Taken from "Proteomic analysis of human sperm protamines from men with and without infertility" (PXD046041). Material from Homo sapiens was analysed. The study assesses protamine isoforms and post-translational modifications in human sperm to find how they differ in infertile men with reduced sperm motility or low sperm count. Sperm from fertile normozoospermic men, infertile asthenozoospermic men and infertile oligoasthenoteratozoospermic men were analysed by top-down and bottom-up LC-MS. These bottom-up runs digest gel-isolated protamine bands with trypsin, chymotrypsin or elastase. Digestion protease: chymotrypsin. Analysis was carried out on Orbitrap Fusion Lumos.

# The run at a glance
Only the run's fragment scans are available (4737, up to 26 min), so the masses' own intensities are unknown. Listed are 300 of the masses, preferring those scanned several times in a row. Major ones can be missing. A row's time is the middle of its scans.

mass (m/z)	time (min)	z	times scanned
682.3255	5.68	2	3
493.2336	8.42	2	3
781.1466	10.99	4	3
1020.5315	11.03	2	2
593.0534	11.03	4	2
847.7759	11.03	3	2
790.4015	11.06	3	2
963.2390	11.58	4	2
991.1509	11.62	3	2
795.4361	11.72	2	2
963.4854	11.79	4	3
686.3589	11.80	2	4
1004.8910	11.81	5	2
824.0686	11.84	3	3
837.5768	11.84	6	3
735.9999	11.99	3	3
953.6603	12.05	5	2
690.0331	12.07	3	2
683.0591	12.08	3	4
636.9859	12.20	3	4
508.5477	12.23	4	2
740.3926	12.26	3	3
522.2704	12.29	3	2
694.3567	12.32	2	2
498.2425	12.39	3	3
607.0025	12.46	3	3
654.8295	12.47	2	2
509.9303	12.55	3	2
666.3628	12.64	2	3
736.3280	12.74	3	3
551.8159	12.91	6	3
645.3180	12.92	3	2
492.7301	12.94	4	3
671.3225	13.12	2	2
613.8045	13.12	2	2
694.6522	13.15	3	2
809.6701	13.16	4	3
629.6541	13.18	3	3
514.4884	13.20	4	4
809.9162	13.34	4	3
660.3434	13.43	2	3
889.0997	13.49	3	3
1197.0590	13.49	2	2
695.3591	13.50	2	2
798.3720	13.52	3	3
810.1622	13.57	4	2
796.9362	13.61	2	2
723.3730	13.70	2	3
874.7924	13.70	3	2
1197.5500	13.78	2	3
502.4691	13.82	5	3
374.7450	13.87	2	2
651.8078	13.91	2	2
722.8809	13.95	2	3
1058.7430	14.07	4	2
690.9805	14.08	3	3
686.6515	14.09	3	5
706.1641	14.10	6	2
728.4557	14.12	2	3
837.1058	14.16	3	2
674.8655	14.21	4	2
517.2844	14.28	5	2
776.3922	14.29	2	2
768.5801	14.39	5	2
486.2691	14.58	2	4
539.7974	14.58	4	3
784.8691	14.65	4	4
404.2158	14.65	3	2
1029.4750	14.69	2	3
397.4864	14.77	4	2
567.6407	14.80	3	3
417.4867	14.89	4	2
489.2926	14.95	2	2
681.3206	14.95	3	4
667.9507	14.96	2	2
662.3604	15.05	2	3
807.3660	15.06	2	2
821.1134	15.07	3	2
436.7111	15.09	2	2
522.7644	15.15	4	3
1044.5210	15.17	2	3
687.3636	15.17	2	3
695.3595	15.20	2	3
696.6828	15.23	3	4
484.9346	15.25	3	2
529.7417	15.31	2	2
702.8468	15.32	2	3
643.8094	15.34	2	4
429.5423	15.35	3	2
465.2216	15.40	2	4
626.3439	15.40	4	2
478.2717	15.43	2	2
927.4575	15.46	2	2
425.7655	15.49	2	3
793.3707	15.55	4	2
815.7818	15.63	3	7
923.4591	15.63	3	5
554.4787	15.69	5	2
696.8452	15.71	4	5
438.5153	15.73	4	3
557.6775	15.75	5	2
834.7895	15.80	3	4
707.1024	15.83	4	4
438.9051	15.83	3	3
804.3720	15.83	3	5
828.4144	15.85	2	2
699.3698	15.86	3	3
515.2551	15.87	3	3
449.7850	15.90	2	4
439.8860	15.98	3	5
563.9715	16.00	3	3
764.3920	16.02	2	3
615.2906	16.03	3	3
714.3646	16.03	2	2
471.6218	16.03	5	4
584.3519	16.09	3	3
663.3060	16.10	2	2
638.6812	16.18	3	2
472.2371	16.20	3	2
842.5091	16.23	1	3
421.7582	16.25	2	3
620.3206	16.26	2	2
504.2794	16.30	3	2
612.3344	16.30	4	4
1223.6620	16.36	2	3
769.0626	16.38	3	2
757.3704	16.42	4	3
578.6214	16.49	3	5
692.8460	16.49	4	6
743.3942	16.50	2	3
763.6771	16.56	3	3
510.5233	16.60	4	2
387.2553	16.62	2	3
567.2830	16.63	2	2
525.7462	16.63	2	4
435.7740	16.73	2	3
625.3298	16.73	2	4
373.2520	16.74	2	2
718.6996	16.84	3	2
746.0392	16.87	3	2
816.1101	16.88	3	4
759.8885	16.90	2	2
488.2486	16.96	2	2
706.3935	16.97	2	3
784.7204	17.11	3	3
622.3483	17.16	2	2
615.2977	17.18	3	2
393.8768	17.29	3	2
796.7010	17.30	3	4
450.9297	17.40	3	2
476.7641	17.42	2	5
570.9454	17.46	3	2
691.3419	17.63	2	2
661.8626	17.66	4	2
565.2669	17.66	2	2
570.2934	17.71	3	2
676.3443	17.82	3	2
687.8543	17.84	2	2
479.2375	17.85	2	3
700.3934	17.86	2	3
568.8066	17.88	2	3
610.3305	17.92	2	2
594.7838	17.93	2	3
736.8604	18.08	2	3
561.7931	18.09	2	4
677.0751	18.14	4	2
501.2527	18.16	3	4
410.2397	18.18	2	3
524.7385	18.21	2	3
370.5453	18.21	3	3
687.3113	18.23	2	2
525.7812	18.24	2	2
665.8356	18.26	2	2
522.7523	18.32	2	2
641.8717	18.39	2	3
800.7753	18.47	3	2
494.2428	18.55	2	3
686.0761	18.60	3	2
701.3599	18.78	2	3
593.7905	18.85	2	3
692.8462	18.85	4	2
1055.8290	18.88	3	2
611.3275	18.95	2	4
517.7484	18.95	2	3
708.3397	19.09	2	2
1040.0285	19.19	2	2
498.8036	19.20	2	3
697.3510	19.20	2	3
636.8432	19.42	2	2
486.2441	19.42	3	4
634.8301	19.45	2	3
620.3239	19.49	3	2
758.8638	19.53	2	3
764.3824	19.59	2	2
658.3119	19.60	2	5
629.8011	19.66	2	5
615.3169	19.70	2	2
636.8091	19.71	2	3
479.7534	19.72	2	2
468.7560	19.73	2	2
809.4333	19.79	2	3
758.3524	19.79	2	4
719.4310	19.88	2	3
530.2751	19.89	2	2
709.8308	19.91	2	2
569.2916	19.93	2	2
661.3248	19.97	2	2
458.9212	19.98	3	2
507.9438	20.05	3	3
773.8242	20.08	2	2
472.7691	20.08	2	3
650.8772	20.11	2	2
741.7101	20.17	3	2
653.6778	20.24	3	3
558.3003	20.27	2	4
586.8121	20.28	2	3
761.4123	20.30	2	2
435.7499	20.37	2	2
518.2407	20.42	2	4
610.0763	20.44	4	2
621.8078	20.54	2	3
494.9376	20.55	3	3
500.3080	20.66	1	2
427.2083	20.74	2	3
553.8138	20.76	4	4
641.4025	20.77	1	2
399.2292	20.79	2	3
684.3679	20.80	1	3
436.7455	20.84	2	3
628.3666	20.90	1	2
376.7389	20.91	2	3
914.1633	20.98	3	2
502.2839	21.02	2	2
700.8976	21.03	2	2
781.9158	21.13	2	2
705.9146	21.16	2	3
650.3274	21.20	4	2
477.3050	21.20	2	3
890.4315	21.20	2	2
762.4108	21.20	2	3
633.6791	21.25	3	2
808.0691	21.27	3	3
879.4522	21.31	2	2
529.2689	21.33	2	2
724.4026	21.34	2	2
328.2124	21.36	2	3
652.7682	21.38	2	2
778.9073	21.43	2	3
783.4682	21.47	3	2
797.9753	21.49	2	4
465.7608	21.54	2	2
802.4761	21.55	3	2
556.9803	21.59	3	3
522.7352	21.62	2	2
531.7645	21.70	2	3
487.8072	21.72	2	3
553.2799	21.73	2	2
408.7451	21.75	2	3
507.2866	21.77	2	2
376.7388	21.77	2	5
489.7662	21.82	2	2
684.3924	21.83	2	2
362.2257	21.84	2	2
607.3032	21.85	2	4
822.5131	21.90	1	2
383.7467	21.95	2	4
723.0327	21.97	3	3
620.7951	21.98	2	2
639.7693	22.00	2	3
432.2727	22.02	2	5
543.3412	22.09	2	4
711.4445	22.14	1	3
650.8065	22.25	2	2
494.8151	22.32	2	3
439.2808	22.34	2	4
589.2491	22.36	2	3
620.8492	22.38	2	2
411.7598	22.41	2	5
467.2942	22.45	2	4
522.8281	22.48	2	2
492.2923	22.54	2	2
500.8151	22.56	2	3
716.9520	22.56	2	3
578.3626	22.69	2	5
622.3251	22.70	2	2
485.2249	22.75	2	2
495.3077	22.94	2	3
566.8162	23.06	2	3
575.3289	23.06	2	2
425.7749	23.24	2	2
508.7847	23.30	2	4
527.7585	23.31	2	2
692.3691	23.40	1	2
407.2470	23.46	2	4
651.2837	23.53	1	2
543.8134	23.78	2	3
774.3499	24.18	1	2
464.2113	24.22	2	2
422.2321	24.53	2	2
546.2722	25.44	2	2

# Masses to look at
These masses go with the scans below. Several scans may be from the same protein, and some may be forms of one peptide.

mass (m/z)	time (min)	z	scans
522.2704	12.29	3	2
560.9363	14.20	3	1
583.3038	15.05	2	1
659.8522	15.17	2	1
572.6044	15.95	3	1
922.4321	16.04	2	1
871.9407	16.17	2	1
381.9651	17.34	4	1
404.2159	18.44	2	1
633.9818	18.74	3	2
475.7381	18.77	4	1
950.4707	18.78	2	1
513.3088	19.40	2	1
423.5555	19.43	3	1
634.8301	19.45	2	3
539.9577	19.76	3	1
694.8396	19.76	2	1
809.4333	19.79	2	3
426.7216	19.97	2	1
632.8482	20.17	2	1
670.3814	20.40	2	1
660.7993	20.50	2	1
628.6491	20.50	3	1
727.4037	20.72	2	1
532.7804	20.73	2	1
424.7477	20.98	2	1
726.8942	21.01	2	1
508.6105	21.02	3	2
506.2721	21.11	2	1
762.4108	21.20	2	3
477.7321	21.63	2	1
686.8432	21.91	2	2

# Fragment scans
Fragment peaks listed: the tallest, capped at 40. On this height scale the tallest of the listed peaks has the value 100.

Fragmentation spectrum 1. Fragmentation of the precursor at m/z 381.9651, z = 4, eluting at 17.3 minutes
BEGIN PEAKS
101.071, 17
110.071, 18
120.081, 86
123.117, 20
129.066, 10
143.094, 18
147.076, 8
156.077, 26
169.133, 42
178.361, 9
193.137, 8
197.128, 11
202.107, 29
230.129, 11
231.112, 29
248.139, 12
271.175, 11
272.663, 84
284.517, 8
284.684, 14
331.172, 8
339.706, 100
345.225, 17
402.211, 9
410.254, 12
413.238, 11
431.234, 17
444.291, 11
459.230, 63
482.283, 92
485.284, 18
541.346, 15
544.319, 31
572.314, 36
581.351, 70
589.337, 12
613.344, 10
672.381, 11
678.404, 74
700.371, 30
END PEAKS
Candidates: {"SSRAGLQFPVGRIH": "90%"}
What each peak is:
156.077 y1
482.283 y4
581.351 y5
678.404 y6
339.706 y6++
413.238 y7++
331.172 b3
402.211 b4
459.230 b5
572.314 b6
700.371 b7
147.076 a2
431.234 a5
544.319 a6
672.381 a7
129.066 int(AG)
169.133 int(PV-CO)
197.128 int(PV)
101.071 imm Q
110.071 imm H
120.081 imm F

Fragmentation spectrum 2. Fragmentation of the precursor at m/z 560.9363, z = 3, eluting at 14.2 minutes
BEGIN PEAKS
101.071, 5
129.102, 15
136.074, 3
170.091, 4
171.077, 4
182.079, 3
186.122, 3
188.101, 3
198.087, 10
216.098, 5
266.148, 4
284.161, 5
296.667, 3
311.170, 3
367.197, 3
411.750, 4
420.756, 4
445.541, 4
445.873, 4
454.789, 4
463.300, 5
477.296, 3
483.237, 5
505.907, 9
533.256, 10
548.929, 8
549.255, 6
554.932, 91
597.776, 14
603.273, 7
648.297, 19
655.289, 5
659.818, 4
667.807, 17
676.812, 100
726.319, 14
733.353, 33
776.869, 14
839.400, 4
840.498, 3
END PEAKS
Candidates: {"QSIGTENTEENRRF": "99%"}
From: Fructose-bisphosphate aldolase A (ALDOA, P04075)
What each peak is:
296.667 y4++
533.256 y8++
597.776 y9++
648.297 y10++
676.812 y11++
733.353 y12++
776.869 y13++
216.098 b2
667.807 y11-H2O++
198.087 b2-H2O
311.170 b3-H2O
101.071 a1
188.101 a2
554.932 precursor-H2O+++

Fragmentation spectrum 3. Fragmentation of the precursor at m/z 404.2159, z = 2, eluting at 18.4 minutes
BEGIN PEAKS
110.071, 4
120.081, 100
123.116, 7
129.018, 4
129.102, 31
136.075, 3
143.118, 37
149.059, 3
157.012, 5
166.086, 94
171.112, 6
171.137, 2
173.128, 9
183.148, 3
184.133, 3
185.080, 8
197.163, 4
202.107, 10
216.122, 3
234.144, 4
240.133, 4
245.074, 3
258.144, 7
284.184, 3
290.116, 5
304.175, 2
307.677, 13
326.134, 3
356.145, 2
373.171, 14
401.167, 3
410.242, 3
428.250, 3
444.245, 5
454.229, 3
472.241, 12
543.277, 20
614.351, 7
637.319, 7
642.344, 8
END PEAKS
Candidates: {"KELGDVF": "80%"}
From: TPR and ankyrin repeat-containing protein 1 (TRANK1, O15050), if the peptide is right
What each peak is:
166.086 y1
258.144 b2
428.250 b4
543.277 b5
642.344 b6
240.133 b2-H2O
410.242 b4-H2O
614.351 a6
143.118 int(LG-CO)
171.112 int(LG)
120.081 imm F

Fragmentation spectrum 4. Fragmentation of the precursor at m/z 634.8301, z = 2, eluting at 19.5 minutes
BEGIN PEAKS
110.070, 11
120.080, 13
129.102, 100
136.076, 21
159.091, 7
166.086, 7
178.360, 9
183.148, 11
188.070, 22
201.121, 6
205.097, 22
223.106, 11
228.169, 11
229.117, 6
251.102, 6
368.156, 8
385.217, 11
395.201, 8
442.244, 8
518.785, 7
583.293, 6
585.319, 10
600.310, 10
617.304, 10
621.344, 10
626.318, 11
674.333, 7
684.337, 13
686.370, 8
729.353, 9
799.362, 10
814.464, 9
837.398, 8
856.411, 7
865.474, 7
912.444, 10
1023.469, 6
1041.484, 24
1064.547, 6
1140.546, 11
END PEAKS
Candidates: {"KVEIDTKSYW": "98%"}
From: Transthyretin (TTR, O46375, Bos taurus), a common contaminant
What each peak is:
205.097 y1
368.156 y2
583.293 y4
684.337 y5
799.362 y6
912.444 y7
1041.484 y8
1140.546 y9
228.169 b2
585.319 b5
686.370 b6
814.464 b7
1064.547 b9
1023.469 y8-H2O
442.244 b8-H2O++
626.318 precursor-NH3++
201.121 int(VE-CO)
223.106 int(SY-CO)
229.117 int(VE)
251.102 int(SY)
136.076 imm Y
159.091 imm W

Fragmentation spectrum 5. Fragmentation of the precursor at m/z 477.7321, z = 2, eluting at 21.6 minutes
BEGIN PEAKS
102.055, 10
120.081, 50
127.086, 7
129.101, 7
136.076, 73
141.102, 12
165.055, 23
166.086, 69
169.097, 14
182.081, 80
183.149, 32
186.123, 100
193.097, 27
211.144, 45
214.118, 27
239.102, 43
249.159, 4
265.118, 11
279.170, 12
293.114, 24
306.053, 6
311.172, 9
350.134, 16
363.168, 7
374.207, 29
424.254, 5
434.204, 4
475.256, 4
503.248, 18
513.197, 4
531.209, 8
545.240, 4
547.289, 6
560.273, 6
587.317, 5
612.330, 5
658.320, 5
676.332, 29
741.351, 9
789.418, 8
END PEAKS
Candidates: {"NVPIYEGY": "99%"}
From: Actin, alpha skeletal muscle (ACTA1, P68133) (or a close relative)
What each peak is:
182.081 y1
239.102 y2
531.209 y4
741.351 y6
214.118 b2
311.172 b3
424.254 b4
587.317 b5
350.134 y3-H2O
513.197 y4-H2O
186.123 a2
183.149 int(PI-CO)
211.144 int(PI)
265.118 int(YE-CO)
293.114 int(YE)
374.207 int(PIY)
503.248 int(PIYE)
560.273 int(PIYEG)
102.055 imm E
136.076 imm Y

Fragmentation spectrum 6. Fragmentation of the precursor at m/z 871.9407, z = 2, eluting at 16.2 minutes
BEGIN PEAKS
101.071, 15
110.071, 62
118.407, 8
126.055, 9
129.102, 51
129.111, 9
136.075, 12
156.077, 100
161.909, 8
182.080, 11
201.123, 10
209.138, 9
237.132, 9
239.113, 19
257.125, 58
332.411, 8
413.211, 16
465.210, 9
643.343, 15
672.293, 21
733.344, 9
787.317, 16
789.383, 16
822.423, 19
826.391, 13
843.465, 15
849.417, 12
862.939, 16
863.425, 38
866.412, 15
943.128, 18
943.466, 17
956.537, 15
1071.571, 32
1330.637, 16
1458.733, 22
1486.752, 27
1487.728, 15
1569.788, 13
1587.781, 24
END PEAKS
Candidates: {"ASGRTTGIVLDSGDGVTH": "85%"}
From: Actin, alpha skeletal muscle (ACTA1, P68133) (or a close relative)
What each peak is:
156.077 y1
257.125 y2
413.211 y4
672.293 y7
787.317 y8
843.465 b9
956.537 b10
1071.571 b11
1330.637 b14
1486.752 b16
1587.781 b17
239.113 y2-H2O
1569.788 b17-H2O
862.939 precursor-H2O++
863.425 precursor-NH3++
201.123 int(VT)
110.071 imm H
129.111 imm R

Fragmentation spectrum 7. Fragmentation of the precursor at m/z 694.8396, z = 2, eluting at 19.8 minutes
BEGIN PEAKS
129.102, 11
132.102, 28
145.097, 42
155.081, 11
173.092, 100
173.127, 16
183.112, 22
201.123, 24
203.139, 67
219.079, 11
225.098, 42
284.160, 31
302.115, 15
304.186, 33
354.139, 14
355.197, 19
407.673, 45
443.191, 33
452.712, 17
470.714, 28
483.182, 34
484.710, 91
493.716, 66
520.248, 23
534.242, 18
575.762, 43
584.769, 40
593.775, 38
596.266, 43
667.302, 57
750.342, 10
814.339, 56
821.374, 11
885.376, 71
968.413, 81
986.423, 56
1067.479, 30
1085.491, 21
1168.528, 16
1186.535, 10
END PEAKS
Candidates: {"SHEEIAM[+15.9949]ATVTAL": "99%"}
From: Fructose-bisphosphate aldolase A (ALDOA, P04075)
What each peak is:
132.102 y1
203.139 y2
304.186 y3
225.098 b2
354.139 b3
483.182 b4
596.266 b5
667.302 b6
814.339 b7
407.673 b7++
885.376 b8
443.191 b8++
986.423 b9
493.716 b9++
1085.491 b10
1186.535 b11
593.775 b11++
750.342 b7-CH4SO
821.374 b8-CH4SO
968.413 b9-H2O
484.710 b9-H2O++
1067.479 b10-H2O
534.242 b10-H2O++
1168.528 b11-H2O
584.769 b11-H2O++
145.097 int(AT-CO)
155.081 int(AT-H2O)
173.092 int(AT)
173.127 int(TV-CO)
183.112 int(TV-H2O)
201.123 int(TV)
219.079 int(AM[+15.9949])

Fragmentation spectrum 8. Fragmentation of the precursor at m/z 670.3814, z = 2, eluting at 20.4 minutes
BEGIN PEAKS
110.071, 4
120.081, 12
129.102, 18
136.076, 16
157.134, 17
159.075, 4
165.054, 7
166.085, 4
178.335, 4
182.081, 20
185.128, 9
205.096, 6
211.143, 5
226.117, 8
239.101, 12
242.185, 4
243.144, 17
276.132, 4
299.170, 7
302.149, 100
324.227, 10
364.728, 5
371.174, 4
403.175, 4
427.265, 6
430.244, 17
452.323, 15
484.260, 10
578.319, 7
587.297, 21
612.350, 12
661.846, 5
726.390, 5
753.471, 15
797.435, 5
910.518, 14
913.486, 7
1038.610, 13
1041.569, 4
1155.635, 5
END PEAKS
Candidates: {"AINKC[+57.0215]PLLKPW": "99%"}
From: Fructose-bisphosphate aldolase A (ALDOA, P04075)
What each peak is:
205.096 y1
302.149 y2
430.244 y3
753.471 y6
913.486 y7
1155.635 y9
578.319 y9++
185.128 b2
299.170 b3
427.265 b4
587.297 b5
797.435 b7
910.518 b8
1038.610 b9
157.134 a2
211.143 int(PL)
242.185 int(LK)
243.144 int(NK)
324.227 int(PLL)
371.174 int(C[+57.0215]PL)
403.175 int(NKC[+57.0215])
452.323 int(PLLK)
484.260 int(C[+57.0215]PLL)

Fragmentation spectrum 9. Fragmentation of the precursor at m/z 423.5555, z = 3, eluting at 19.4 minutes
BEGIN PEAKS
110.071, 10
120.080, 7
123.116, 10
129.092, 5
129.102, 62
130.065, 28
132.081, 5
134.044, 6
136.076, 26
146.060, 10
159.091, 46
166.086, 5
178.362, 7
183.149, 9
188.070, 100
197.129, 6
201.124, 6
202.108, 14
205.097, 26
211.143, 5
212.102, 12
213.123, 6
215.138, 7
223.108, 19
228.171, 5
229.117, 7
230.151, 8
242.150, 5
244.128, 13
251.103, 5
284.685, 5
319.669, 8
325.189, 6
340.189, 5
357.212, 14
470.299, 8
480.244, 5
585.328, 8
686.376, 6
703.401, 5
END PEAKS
Same neutral mass as scan 4, at another charge and at about the same time. Shared peaks include scan 4's b2, b5, b6 and y1.
Candidates: {"KVEIDTKSYW": "98%"}
From: Transthyretin (TTR, O46375, Bos taurus), a common contaminant
What each peak is:
205.097 y1
228.171 b2
357.212 b3
470.299 b4
585.328 b5
686.376 b6
211.143 b2-NH3
340.189 b3-NH3
480.244 int(TKSY)
136.076 imm Y
159.091 imm W

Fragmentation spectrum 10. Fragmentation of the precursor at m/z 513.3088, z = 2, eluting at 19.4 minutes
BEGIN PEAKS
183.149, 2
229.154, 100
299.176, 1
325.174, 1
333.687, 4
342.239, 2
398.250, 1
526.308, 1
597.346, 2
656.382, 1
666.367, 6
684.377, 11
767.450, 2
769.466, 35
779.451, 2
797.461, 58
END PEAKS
Candidates: {"RLQQASLPL": "99%"}
From: Chymotrypsinogen A (P00766, Bos taurus), a common contaminant
What each peak is:
229.154 y2
342.239 y3
398.250 b3
526.308 b4
597.346 b5
299.176 b5++
684.377 b6
797.461 b7
666.367 b6-H2O
333.687 b6-H2O++
779.451 b7-H2O
656.382 a6
769.466 a7

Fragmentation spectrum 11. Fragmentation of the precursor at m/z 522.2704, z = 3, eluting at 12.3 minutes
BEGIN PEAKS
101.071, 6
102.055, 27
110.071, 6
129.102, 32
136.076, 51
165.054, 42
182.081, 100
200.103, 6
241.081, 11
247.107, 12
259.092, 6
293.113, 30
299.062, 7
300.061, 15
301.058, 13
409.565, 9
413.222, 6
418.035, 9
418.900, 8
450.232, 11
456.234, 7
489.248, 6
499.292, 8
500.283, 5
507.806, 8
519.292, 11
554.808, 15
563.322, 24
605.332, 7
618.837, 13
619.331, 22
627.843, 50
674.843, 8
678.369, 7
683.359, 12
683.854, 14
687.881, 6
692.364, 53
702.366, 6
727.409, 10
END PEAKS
Candidates: {"GGKKENLKAAQEEY": "90%"}
From: Fructose-bisphosphate aldolase A (ALDOA, P04075)
What each peak is:
182.081 y1
500.283 b5
727.409 b7
499.292 b10++
563.322 b11++
627.843 b12++
692.364 b13++
293.113 y2-H2O
554.808 b11-NH3++
618.837 b12-H2O++
619.331 b12-NH3++
683.359 b13-H2O++
683.854 b13-NH3++
200.103 int(AQ)
241.081 int(EE-H2O)
259.092 int(EE)
101.071 imm Q
102.055 imm E
136.076 imm Y

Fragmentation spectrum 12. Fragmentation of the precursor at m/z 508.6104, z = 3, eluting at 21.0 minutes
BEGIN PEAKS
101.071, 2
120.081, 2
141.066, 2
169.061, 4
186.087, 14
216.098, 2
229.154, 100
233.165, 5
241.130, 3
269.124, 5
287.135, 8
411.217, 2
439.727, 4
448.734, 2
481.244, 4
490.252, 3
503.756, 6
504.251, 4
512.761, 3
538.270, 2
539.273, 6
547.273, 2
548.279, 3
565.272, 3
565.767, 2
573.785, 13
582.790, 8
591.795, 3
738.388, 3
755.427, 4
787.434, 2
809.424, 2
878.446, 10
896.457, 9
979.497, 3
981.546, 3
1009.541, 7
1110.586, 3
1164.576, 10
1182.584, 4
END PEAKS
Against scan 10, this peptide measures about 498.21 Da heavier. The peaks in common include scan 10's y2. Shifted by that mass, divided by the ion's charge: that scan's b3 to 896.457 (b8 here), b5++ to 548.279 (b10++ here), b6 to 1182.584 (b11 here).
Candidates: {"ANTPDRLQQASLPL": "99%"}
From: Chymotrypsinogen A (P00766, Bos taurus), a common contaminant
What each peak is:
229.154 y2
186.087 b2
287.135 b3
896.457 b8
448.734 b8++
512.761 b9++
548.279 b10++
1182.584 b11
591.795 b11++
169.061 b2-NH3
269.124 b3-H2O
878.446 b8-H2O
439.727 b8-H2O++
503.756 b9-H2O++
504.251 b9-NH3++
539.273 b10-H2O++
1164.576 b11-H2O
582.790 b11-H2O++
216.098 int(NT)
738.388 int(PDRLQQ)
101.071 imm Q

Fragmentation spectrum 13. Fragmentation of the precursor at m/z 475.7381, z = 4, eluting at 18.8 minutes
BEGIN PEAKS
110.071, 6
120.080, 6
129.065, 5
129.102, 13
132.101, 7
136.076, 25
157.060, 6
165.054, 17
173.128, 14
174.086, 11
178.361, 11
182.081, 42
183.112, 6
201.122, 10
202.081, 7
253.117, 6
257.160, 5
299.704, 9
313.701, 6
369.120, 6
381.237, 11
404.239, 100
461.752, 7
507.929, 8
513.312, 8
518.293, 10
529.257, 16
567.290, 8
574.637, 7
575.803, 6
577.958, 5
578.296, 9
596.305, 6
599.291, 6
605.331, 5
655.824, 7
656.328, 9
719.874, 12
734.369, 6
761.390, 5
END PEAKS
Candidates: {"NSIM[+15.9949]KC[+57.0215]DIDIRKDLY": "99%"}
From: Actin, alpha skeletal muscle (ACTA1, P68133) (or a close relative)
What each peak is:
182.081 y1
404.239 y6++
461.752 y7++
518.293 y8++
575.803 y9++
655.824 y10++
719.874 y11++
529.257 y12+++
202.081 b2
567.290 y9-NH3++
174.086 a2
173.128 int(SI-CO)
183.112 int(SI-H2O)
201.122 int(SI)
513.312 int(DIRK)
136.076 imm Y
656.328 y10++ isotope

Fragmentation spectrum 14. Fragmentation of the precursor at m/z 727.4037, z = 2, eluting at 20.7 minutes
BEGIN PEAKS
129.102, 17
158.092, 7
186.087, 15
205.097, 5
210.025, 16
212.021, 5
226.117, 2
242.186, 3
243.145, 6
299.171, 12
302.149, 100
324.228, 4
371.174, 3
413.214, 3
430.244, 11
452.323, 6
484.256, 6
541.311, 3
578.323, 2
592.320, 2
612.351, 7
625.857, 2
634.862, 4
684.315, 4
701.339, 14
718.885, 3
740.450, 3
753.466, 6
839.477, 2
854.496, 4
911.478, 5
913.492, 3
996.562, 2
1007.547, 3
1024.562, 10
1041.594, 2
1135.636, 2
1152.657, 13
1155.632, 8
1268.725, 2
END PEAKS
Compared with scan 8, this peptide measures about 114.04 Da heavier. The peaks in common include scan 8's y1, y2, y3, y6, y7, y9 and y9++. Shifted by that mass: that scan's b2 to 299.171 (b3 here), b3 to 413.214 (b4 here), b4 to 541.311 (b5 here), b5 to 701.339 (b6 here), b7 to 911.478 (b8 here).
Candidates: {"NAINKC[+57.0215]PLLKPW": "99%"}
From: Fructose-bisphosphate aldolase A (ALDOA, P04075)
What each peak is:
205.097 y1
302.149 y2
430.244 y3
753.466 y6
913.492 y7
1041.594 y8
1155.632 y9
578.323 y9++
1268.725 y10
634.862 y10++
186.087 b2
299.171 b3
413.214 b4
541.311 b5
701.339 b6
911.478 b8
1024.562 b9
1152.657 b10
684.315 b6-NH3
1135.636 b10-NH3
158.092 a2
996.562 a9
718.885 precursor-NH3++
242.186 int(LK)
243.145 int(NK)
324.228 int(PLL)
371.174 int(C[+57.0215]PL)
452.323 int(PLLK)
484.256 int(C[+57.0215]PLL)

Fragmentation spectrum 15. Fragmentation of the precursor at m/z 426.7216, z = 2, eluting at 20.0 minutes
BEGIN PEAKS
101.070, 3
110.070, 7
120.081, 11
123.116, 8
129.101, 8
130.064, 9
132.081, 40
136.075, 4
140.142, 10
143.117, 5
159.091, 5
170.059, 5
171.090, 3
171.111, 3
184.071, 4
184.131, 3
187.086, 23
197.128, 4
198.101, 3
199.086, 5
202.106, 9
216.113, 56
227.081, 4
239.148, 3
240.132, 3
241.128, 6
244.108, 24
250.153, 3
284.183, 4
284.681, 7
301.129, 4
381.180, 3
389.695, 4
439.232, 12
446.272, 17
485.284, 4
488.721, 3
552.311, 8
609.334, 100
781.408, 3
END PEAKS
Candidates: {"GWGLTRY": "90%"}
From: Chymotrypsinogen A (P00766, Bos taurus), a common contaminant
What each peak is:
439.232 y3
552.311 y4
609.334 y5
244.108 b2
301.129 b3
389.695 y6-NH3++
216.113 a2
143.117 int(GL-CO)
171.111 int(GL)
136.075 imm Y
159.091 imm W

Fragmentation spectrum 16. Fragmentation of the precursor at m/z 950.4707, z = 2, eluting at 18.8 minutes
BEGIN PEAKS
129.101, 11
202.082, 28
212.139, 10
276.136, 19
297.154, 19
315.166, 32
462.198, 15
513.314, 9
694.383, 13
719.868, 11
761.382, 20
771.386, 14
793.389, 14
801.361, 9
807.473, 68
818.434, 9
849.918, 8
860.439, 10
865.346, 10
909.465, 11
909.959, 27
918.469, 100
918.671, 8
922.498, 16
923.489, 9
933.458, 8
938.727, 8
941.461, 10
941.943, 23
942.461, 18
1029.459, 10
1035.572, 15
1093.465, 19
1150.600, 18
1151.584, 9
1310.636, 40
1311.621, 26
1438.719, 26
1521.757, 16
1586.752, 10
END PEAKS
Candidates: {"NSIM[+15.9949]KC[+57.0215]DIDIRKDLY": "99%"}
From: Actin, alpha skeletal muscle (ACTA1, P68133) (or a close relative)
What each peak is:
694.383 y5
807.473 y6
922.498 y7
1035.572 y8
1150.600 y9
1310.636 y10
1438.719 y11
719.868 y11++
793.389 y12++
849.918 y13++
202.082 b2
315.166 b3
462.198 b4
865.346 b7
1093.465 b9
1521.757 y12-CH4SO
761.382 y12-CH4SO++
297.154 b3-H2O
1029.459 b9-CH4SO
918.469 precursor-CH4SO++
941.461 precursor-H2O++
941.943 precursor-NH3++
276.136 int(M[+15.9949]K)
513.314 int(DIRK)

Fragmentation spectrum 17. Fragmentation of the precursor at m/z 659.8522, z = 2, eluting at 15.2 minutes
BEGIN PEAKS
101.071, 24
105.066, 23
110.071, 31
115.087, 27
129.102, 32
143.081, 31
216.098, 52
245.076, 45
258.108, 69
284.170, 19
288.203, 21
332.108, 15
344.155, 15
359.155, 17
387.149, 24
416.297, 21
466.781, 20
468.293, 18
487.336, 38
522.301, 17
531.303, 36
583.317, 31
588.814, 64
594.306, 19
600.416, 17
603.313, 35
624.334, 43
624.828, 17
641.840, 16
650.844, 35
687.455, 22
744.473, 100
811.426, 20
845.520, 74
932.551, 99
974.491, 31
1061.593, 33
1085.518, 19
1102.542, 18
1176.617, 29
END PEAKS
Candidates: {"AADESTGSIAKRL": "99%"}
From: Fructose-bisphosphate aldolase A (ALDOA, P04075)
What each peak is:
288.203 y2
416.297 y3
487.336 y4
600.416 y5
687.455 y6
744.473 y7
845.520 y8
932.551 y9
466.781 y9++
1061.593 y10
531.303 y10++
1176.617 y11
588.814 y11++
624.334 y12++
143.081 b2
258.108 b3
387.149 b4
594.306 b12++
522.301 y10-H2O++
115.087 a2
359.155 a4
650.844 precursor-H2O++
245.076 int(DE)
332.108 int(DES)

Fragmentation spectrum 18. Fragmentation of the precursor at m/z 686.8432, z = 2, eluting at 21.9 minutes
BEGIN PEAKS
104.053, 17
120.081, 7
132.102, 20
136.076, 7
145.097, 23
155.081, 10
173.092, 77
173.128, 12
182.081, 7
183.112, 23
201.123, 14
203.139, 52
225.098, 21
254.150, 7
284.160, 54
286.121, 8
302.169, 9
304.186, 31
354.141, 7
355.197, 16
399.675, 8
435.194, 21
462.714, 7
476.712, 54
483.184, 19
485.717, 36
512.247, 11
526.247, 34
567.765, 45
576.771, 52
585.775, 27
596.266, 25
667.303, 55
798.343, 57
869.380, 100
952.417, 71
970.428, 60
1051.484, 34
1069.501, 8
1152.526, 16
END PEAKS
Compared with scan 7, the neutral mass is about 15.99 Da lighter. Shared peaks include scan 7's b2, b3, b4, b5, b6, y1, y2 and y3. Moved by the same mass, divided by the ion's charge: scan 7's b7 to 798.343, b7++ to 399.675, b8 to 869.380, b8++ to 435.194, b9 to 970.428.
Candidates: {"SHEEIAMATVTAL": "99%"}
From: Fructose-bisphosphate aldolase A (ALDOA, P04075)
What each peak is:
132.102 y1
203.139 y2
304.186 y3
225.098 b2
354.141 b3
483.184 b4
596.266 b5
667.303 b6
798.343 b7
399.675 b7++
869.380 b8
435.194 b8++
970.428 b9
485.717 b9++
1069.501 b10
585.775 b11++
952.417 b9-H2O
476.712 b9-H2O++
1051.484 b10-H2O
526.247 b10-H2O++
1152.526 b11-H2O
576.771 b11-H2O++
145.097 int(AT-CO)
155.081 int(AT-H2O)
173.092 int(AT)
173.128 int(TV-CO)
183.112 int(TV-H2O)
201.123 int(TV)
284.160 int(TVT-H2O)
302.169 int(TVT)
104.053 imm M

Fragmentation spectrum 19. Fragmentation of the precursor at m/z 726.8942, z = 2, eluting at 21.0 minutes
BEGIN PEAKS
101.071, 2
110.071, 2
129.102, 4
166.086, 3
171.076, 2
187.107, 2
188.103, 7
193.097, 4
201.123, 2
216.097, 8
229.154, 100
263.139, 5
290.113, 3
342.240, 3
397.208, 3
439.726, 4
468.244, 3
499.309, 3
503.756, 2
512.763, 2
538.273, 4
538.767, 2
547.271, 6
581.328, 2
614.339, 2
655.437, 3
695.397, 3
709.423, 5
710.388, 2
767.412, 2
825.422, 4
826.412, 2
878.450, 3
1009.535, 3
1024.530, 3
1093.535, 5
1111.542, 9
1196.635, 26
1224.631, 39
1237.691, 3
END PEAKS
Relative to scan 12, the neutral mass is about 71.04 Da lighter. Recurring here: that scan's y2. Moved by the same mass, divided by the ion's charge: scan 12's b3 to 216.097 (b2 here), b8 to 825.422 (b7 here), b10++ to 512.763 (b9++ here), b11 to 1111.542 (b10 here).
Candidates: {"NTPDRLQQASLPL": "90%"}
From: Chymotrypsinogen A (P00766, Bos taurus), a common contaminant
What each peak is:
229.154 y2
342.240 y3
1237.691 y11
216.097 b2
825.422 b7
1024.530 b9
512.763 b9++
1111.542 b10
1224.631 b11
468.244 b8-H2O++
503.756 b9-H2O++
1093.535 b10-H2O
547.271 b10-H2O++
188.103 a2
1196.635 a11
201.123 int(SL)
101.071 imm Q

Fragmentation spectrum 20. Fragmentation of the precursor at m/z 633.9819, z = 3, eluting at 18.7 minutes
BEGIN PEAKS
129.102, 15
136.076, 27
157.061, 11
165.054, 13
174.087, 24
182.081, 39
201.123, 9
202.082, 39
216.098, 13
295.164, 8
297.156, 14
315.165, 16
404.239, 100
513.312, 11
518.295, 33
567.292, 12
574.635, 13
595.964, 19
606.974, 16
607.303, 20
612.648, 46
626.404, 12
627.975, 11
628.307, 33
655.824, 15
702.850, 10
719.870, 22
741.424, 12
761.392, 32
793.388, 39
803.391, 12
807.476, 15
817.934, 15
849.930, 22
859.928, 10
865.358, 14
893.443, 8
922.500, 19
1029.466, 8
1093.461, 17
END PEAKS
The same neutral mass as scan 13, at another charge and at about the same time. Recurring here: scan 13's b2, y1, y6++, y8++, y10++ and y11++.
Candidates: {"NSIM[+15.9949]KC[+57.0215]DIDIRKDLY": "99%"}
From: Actin, alpha skeletal muscle (ACTA1, P68133) (or a close relative)
What each peak is:
182.081 y1
295.164 y2
807.476 y6
404.239 y6++
922.500 y7
518.295 y8++
655.824 y10++
719.870 y11++
793.388 y12++
849.930 y13++
893.443 y14++
595.964 y14+++
202.082 b2
315.165 b3
865.358 b7
1093.461 b9
803.391 b13++
859.928 b14++
567.292 y9-NH3++
761.392 y12-CH4SO++
817.934 y13-CH4SO++
297.156 b3-H2O
1029.466 b9-CH4SO
174.087 a2
612.648 precursor-CH4SO+++
627.975 precursor-H2O+++
628.307 precursor-NH3+++
201.123 int(SI)
513.312 int(DIRK)
136.076 imm Y

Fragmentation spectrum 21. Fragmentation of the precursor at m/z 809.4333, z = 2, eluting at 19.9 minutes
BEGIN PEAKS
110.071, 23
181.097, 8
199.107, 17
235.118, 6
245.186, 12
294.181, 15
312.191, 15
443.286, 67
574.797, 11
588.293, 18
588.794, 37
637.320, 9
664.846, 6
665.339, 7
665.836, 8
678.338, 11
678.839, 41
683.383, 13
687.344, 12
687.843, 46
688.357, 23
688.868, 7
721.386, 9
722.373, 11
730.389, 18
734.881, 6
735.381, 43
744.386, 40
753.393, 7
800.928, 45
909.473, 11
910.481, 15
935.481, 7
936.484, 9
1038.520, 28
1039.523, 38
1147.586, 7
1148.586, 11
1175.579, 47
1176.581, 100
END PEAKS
Candidates: {"NELRVAPEEHPTLL": "90%"}
From: Actin, alpha skeletal muscle (ACTA1, P68133) (or a close relative)
What each peak is:
245.186 y2
443.286 y4
935.481 y8
683.383 b6
909.473 b8
1038.520 b9
1175.579 b10
588.293 b10++
687.344 b12++
678.338 b12-H2O++
734.881 b13-H2O++
1147.586 a10
181.097 int(PT-H2O)
199.107 int(PT)
235.118 int(HP)
294.181 int(PTL-H2O)
312.191 int(PTL)
110.071 imm H

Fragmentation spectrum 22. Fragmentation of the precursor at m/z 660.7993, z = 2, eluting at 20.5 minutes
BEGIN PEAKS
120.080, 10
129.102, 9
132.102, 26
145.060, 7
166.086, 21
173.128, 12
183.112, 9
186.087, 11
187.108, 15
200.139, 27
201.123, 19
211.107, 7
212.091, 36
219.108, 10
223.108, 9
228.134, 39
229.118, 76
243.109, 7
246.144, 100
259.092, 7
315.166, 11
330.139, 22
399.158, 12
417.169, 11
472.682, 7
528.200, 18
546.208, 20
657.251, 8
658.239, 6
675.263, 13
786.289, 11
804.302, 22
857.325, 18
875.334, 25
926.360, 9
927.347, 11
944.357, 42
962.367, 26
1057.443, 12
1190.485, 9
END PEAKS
Candidates: {"SGGQSEEEASINL": "99%"}
From: Fructose-bisphosphate aldolase A (ALDOA, P04075)
What each peak is:
132.102 y1
246.144 y2
145.060 b2
330.139 b4
417.169 b5
546.208 b6
675.263 b7
804.302 b8
875.334 b9
962.367 b10
228.134 y2-H2O
229.118 y2-NH3
399.158 b5-H2O
528.200 b6-H2O
657.251 b7-H2O
786.289 b8-H2O
857.325 b9-H2O
944.357 b10-H2O
1057.443 b11-H2O
173.128 int(SI-CO)
183.112 int(SI-H2O)
186.087 int(GQ)
201.123 int(SI)
243.109 int(GGQ)
259.092 int(EE)
315.166 int(SIN)

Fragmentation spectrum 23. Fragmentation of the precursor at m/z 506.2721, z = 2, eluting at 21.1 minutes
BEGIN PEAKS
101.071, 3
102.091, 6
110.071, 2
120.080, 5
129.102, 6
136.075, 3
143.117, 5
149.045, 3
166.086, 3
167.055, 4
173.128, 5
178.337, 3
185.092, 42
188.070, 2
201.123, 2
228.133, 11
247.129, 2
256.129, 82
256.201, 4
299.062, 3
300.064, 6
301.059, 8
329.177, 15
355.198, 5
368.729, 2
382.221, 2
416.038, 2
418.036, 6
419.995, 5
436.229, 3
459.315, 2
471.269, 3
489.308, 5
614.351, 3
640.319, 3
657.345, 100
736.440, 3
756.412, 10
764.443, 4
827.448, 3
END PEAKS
Candidates: {"[+42.0106]-AAAVPQRAW": "90%"}
From: Peptidyl-prolyl cis-trans isomerase FKBP3 (FKBP3, Q00688)
What each peak is:
657.345 y5
329.177 y5++
756.412 y6
827.448 y7
185.092 b2
256.129 b3
355.198 b4
640.319 y5-NH3
228.133 a3
382.221 int(PQR)
101.071 imm Q

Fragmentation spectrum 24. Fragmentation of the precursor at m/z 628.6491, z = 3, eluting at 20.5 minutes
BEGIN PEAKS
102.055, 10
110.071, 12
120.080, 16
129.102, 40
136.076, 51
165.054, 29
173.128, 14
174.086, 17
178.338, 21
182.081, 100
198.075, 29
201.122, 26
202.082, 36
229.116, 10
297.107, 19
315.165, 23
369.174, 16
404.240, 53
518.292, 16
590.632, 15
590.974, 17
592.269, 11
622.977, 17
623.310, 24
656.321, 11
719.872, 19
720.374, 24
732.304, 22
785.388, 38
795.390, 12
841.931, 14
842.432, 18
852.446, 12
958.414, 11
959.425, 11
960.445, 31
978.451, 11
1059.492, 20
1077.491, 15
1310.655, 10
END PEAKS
Against scan 13, the neutral mass is about 16.00 Da lighter. The peaks in common include scan 13's b2, y1, y6++, y8++ and y11++.
Candidates: {"NSIMKC[+57.0215]DIDIRKDLY": "99%"}
From: Actin, alpha skeletal muscle (ACTA1, P68133) (or a close relative)
What each peak is:
182.081 y1
404.240 y6++
518.292 y8++
1310.655 y10
719.872 y11++
785.388 y12++
841.931 y13++
590.632 y14+++
202.082 b2
315.165 b3
795.390 b13++
174.086 a2
622.977 precursor-NH3+++
173.128 int(SI-CO)
201.122 int(SI)
229.116 int(DI)
136.076 imm Y
623.310 precursor-NH3+++ isotope
720.374 y11++ isotope
842.432 y13++ isotope

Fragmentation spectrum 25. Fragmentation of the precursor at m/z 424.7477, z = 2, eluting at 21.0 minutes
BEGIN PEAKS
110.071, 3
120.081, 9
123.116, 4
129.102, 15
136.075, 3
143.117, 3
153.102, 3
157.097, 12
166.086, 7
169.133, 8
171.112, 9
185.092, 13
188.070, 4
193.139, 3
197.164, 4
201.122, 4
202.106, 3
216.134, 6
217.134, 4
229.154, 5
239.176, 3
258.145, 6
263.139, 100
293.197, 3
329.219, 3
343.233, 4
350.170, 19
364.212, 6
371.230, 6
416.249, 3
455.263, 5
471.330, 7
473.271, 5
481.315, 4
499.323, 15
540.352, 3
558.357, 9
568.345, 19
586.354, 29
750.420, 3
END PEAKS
Candidates: {"KSLGISPF": "50%", "GIKSLSPF": "45%"}
From: Transthyretin (TTR, O46375, Bos taurus), a common contaminant, if the peptide is right
What each peak is (first sequence):
166.086 y1
263.139 y2
350.170 y3
216.134 b2
329.219 b3
499.323 b5
586.354 b6
481.315 b5-H2O
568.345 b6-H2O
471.330 a5
558.357 a6
143.117 int(LG-CO)
157.097 int(SP-CO)
171.112 int(LG)
185.092 int(SP)
201.122 int(SL)
258.145 int(SLG)
371.230 int(SLGI)
120.081 imm F

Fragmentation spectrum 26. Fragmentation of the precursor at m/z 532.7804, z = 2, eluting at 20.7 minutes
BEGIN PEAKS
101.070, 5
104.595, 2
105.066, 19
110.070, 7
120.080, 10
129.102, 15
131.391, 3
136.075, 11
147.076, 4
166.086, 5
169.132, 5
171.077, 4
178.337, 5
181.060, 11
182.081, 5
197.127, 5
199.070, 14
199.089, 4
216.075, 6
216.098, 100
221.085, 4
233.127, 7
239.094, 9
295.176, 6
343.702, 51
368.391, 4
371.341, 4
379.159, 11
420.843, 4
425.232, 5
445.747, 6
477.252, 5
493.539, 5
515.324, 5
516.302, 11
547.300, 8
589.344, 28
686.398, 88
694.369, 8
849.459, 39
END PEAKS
Candidates: {"SQYPPLGRF": "98%"}
From: Elongation factor 1-alpha 2 (EEF1A2, Q05639)
What each peak is:
166.086 y1
589.344 y5
295.176 y5++
686.398 y6
343.702 y6++
849.459 y7
425.232 y7++
216.098 b2
379.159 b3
199.070 b2-NH3
101.070 imm Q
120.080 imm F
136.075 imm Y

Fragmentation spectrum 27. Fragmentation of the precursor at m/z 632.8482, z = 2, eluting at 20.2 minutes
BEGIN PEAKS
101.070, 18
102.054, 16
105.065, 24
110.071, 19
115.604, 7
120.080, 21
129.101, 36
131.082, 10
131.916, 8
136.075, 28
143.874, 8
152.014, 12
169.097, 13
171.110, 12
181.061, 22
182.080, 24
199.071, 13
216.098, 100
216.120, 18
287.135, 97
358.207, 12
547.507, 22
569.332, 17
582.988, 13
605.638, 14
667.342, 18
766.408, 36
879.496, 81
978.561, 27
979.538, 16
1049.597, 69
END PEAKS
Candidates: {"SQAVLVDRTIY": "99%"}
From: 2-iminobutanoate/2-iminopropanoate deaminase (RIDA, P52758)
What each peak is:
182.080 y1
667.342 y5
766.408 y6
879.496 y7
978.561 y8
1049.597 y9
216.098 b2
287.135 b3
199.071 b2-NH3
101.070 imm Q
136.075 imm Y

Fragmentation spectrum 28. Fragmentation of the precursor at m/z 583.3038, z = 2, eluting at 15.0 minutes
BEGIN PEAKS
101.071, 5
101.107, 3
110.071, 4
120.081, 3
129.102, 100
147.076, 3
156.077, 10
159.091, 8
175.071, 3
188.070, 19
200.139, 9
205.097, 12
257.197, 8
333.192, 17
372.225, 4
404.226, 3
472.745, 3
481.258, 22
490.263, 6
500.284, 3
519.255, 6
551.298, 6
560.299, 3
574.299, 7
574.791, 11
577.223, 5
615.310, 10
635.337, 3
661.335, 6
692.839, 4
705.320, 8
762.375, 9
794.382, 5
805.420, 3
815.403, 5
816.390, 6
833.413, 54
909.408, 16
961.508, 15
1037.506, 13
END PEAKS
Candidates: {"KKDGADFAKW": "99%"}
From: Fructose-bisphosphate aldolase A (ALDOA, P04075) (or a close relative)
What each peak is:
205.097 y1
333.192 y2
404.226 y3
551.298 y4
794.382 y7
909.408 y8
1037.506 y9
519.255 y9++
257.197 b2
372.225 b3
500.284 b5
615.310 b6
762.375 b7
833.413 b8
961.508 b9
481.258 b9++
815.403 b8-H2O
816.390 b8-NH3
472.745 b9-NH3++
101.107 a1
805.420 a8
574.299 precursor-H2O++
574.791 precursor-NH3++
200.139 int(AK)
120.081 imm F
159.091 imm W

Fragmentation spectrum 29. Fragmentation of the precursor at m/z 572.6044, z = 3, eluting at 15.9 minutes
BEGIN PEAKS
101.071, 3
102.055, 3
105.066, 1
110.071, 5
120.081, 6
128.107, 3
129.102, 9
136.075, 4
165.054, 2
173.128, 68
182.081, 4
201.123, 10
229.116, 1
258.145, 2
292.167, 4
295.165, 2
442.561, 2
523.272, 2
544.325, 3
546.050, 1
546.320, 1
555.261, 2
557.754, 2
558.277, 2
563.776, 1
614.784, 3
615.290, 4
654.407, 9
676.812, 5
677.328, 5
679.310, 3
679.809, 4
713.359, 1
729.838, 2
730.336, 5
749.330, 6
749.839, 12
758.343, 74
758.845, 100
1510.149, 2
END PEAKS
Candidates: {"SIGTENTEENRRFY": "90%"}
From: Fructose-bisphosphate aldolase A (ALDOA, P04075)
What each peak is:
182.081 y1
614.784 y9++
679.310 y10++
729.838 y11++
758.343 y12++
201.123 b2
258.145 b3
173.128 a2
102.055 imm E
120.081 imm F
136.075 imm Y
615.290 y9++ isotope
679.809 y10++ isotope
758.845 y12++ isotope

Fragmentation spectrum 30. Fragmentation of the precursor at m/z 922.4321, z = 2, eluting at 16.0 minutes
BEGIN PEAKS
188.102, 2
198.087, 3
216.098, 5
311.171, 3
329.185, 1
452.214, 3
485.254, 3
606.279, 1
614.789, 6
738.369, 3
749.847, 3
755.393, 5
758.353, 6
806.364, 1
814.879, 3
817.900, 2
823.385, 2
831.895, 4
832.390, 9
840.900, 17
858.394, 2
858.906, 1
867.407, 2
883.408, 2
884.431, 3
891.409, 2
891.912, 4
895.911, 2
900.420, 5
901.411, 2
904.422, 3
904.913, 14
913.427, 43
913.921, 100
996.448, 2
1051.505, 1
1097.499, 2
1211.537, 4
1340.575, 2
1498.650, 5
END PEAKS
Compared with scan 2, this peptide measures about 163.06 Da heavier. Shared peaks include that scan's b2. Moved by the same mass, divided by the ion's charge: scan 2's y8++ to 614.789 (y9++ here), y12++ to 814.879 (y13++ here), y13++ to 858.394 (y14++ here).
Candidates: {"QSIGTENTEENRRFY": "99%"}
From: Fructose-bisphosphate aldolase A (ALDOA, P04075)
What each peak is:
485.254 y3
755.393 y5
884.431 y6
614.789 y9++
814.879 y13++
858.394 y14++
216.098 b2
329.185 b3
758.353 b13++
831.895 b14++
738.369 y5-NH3
867.407 y6-NH3
996.448 y7-NH3
1097.499 y8-NH3
1211.537 y9-NH3
606.279 y9-NH3++
1340.575 y10-NH3
1498.650 y12-NH3
806.364 y13-NH3++
198.087 b2-H2O
311.171 b3-H2O
749.847 b13-NH3++
823.385 b14-NH3++
188.102 a2
913.427 precursor-H2O++
913.921 precursor-NH3++

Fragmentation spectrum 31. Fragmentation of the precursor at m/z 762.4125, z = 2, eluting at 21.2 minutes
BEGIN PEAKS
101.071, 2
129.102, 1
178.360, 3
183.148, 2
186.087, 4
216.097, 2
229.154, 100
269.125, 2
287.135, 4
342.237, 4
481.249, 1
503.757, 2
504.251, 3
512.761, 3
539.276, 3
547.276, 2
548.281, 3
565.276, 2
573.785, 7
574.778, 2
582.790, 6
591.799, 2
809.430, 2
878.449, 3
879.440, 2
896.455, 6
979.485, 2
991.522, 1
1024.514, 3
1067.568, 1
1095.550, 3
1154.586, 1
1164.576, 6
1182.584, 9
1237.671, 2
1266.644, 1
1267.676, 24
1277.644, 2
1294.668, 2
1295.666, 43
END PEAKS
The same neutral mass as scan 12, in a different charge state and at about the same time. The peaks in common include scan 12's b2, b3, b8, b9++, b10++, b11, b11++ and y2.
Candidates: {"ANTPDRLQQASLPL": "99%"}
From: Chymotrypsinogen A (P00766, Bos taurus), a common contaminant
What each peak is:
229.154 y2
342.237 y3
186.087 b2
287.135 b3
896.455 b8
1024.514 b9
512.761 b9++
1095.550 b10
548.281 b10++
1182.584 b11
591.799 b11++
1295.666 b12
269.125 b3-H2O
878.449 b8-H2O
879.440 b8-NH3
503.757 b9-H2O++
504.251 b9-NH3++
539.276 b10-H2O++
1164.576 b11-H2O
582.790 b11-H2O++
1277.644 b12-H2O
1154.586 a11
1267.676 a12
216.097 int(NT)
101.071 imm Q

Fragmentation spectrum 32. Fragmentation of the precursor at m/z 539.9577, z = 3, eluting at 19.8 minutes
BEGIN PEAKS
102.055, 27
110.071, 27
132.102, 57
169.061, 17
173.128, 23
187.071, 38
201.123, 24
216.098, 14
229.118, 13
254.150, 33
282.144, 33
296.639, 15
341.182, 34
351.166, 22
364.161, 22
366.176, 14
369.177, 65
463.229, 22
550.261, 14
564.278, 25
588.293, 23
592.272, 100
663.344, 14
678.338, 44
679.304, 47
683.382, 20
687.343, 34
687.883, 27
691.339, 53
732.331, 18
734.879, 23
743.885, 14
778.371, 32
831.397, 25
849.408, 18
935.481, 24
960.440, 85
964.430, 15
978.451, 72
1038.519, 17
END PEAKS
The same neutral mass as scan 21, at another charge and at about the same time. Recurring here: scan 21's b6, b9, b10++, b12++ and y8.
Candidates: {"NELRVAPEEHPTLL": "90%"}
From: Actin, alpha skeletal muscle (ACTA1, P68133) (or a close relative)
What each peak is:
132.102 y1
935.481 y8
687.883 y12++
683.382 b6
1038.519 b9
588.293 b10++
687.343 b12++
743.885 b13++
678.338 b12-H2O++
734.879 b13-H2O++
216.098 a2
364.161 int(EHP)
102.055 imm E
110.071 imm H

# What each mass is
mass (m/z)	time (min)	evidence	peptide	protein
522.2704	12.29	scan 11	GGKKENLKAAQEEY	ALDOA
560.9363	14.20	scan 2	QSIGTENTEENRRF	ALDOA
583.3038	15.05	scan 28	KKDGADFAKW	ALDOA (or a close relative)
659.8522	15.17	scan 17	AADESTGSIAKRL	ALDOA
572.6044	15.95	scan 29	SIGTENTEENRRFY	ALDOA
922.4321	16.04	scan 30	QSIGTENTEENRRFY	ALDOA
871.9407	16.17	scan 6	ASGRTTGIVLDSGDGVTH	ACTA1 (or a close relative)
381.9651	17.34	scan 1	SSRAGLQFPVGRIH	-
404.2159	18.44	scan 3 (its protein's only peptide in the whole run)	KELGDVF (uncertain)	TRANK1, if the peptide is right (rests on one peptide)
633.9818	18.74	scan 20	NSIM[+15.9949]KC[+57.0215]DIDIRKDLY	ACTA1 (or a close relative)
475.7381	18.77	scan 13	NSIM[+15.9949]KC[+57.0215]DIDIRKDLY	ACTA1 (or a close relative)
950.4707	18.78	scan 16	NSIM[+15.9949]KC[+57.0215]DIDIRKDLY	ACTA1 (or a close relative)
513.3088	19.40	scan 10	RLQQASLPL	Chymotrypsinogen A (P00766) of Bos taurus, a contaminant
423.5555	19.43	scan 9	KVEIDTKSYW	TTR of Bos taurus, a contaminant
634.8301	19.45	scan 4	KVEIDTKSYW	TTR of Bos taurus, a contaminant
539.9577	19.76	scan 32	NELRVAPEEHPTLL	ACTA1 (or a close relative)
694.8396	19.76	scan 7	SHEEIAM[+15.9949]ATVTAL	ALDOA
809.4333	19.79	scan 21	NELRVAPEEHPTLL	ACTA1 (or a close relative)
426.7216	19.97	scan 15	GWGLTRY	Chymotrypsinogen A (P00766) of Bos taurus, a contaminant
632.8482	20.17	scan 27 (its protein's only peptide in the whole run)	SQAVLVDRTIY	RIDA (rests on one peptide)
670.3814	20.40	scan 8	AINKC[+57.0215]PLLKPW	ALDOA
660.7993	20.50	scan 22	SGGQSEEEASINL	ALDOA
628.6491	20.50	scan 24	NSIMKC[+57.0215]DIDIRKDLY	ACTA1 (or a close relative)
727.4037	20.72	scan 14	NAINKC[+57.0215]PLLKPW	ALDOA
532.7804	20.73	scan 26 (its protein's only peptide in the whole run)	SQYPPLGRF	EEF1A2 (rests on one peptide)
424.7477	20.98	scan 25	KSLGISPF (uncertain)	TTR of Bos taurus, a contaminant, if the peptide is right
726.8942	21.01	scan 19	NTPDRLQQASLPL	Chymotrypsinogen A (P00766) of Bos taurus, a contaminant
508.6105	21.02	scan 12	ANTPDRLQQASLPL	Chymotrypsinogen A (P00766) of Bos taurus, a contaminant
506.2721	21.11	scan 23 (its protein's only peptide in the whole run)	[+42.0106]-AAAVPQRAW	FKBP3 (rests on one peptide)
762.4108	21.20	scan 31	ANTPDRLQQASLPL	Chymotrypsinogen A (P00766) of Bos taurus, a contaminant
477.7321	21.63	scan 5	NVPIYEGY	ACTA1 (or a close relative)
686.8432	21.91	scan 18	SHEEIAMATVTAL	ALDOA

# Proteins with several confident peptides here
- Scans 2, 7, 8, 11, 14, 17, 18, 22, 28, 29 and 30: 10 peptides of Fructose-bisphosphate aldolase A (ALDOA, P04075). These scans cover residues 32-59, 139-148, 245-257, 272-296 and 315-328 of its 364 residues. 1 of the peptides could also come from a close relative.
- Scans 5, 6, 13, 16, 20, 21, 24 and 32: 4 peptides of Actin, alpha skeletal muscle (ACTA1, P68133). These scans cover residues 94-107, 146-171 and 282-296 of its 377 residues. Each could also come from a close relative.
- Scans 10, 12, 15, 19 and 31: 4 peptides of Chymotrypsinogen A (P00766, Bos taurus), a common contaminant. These scans cover residues 140-146 and 149-162 of its 245 residues.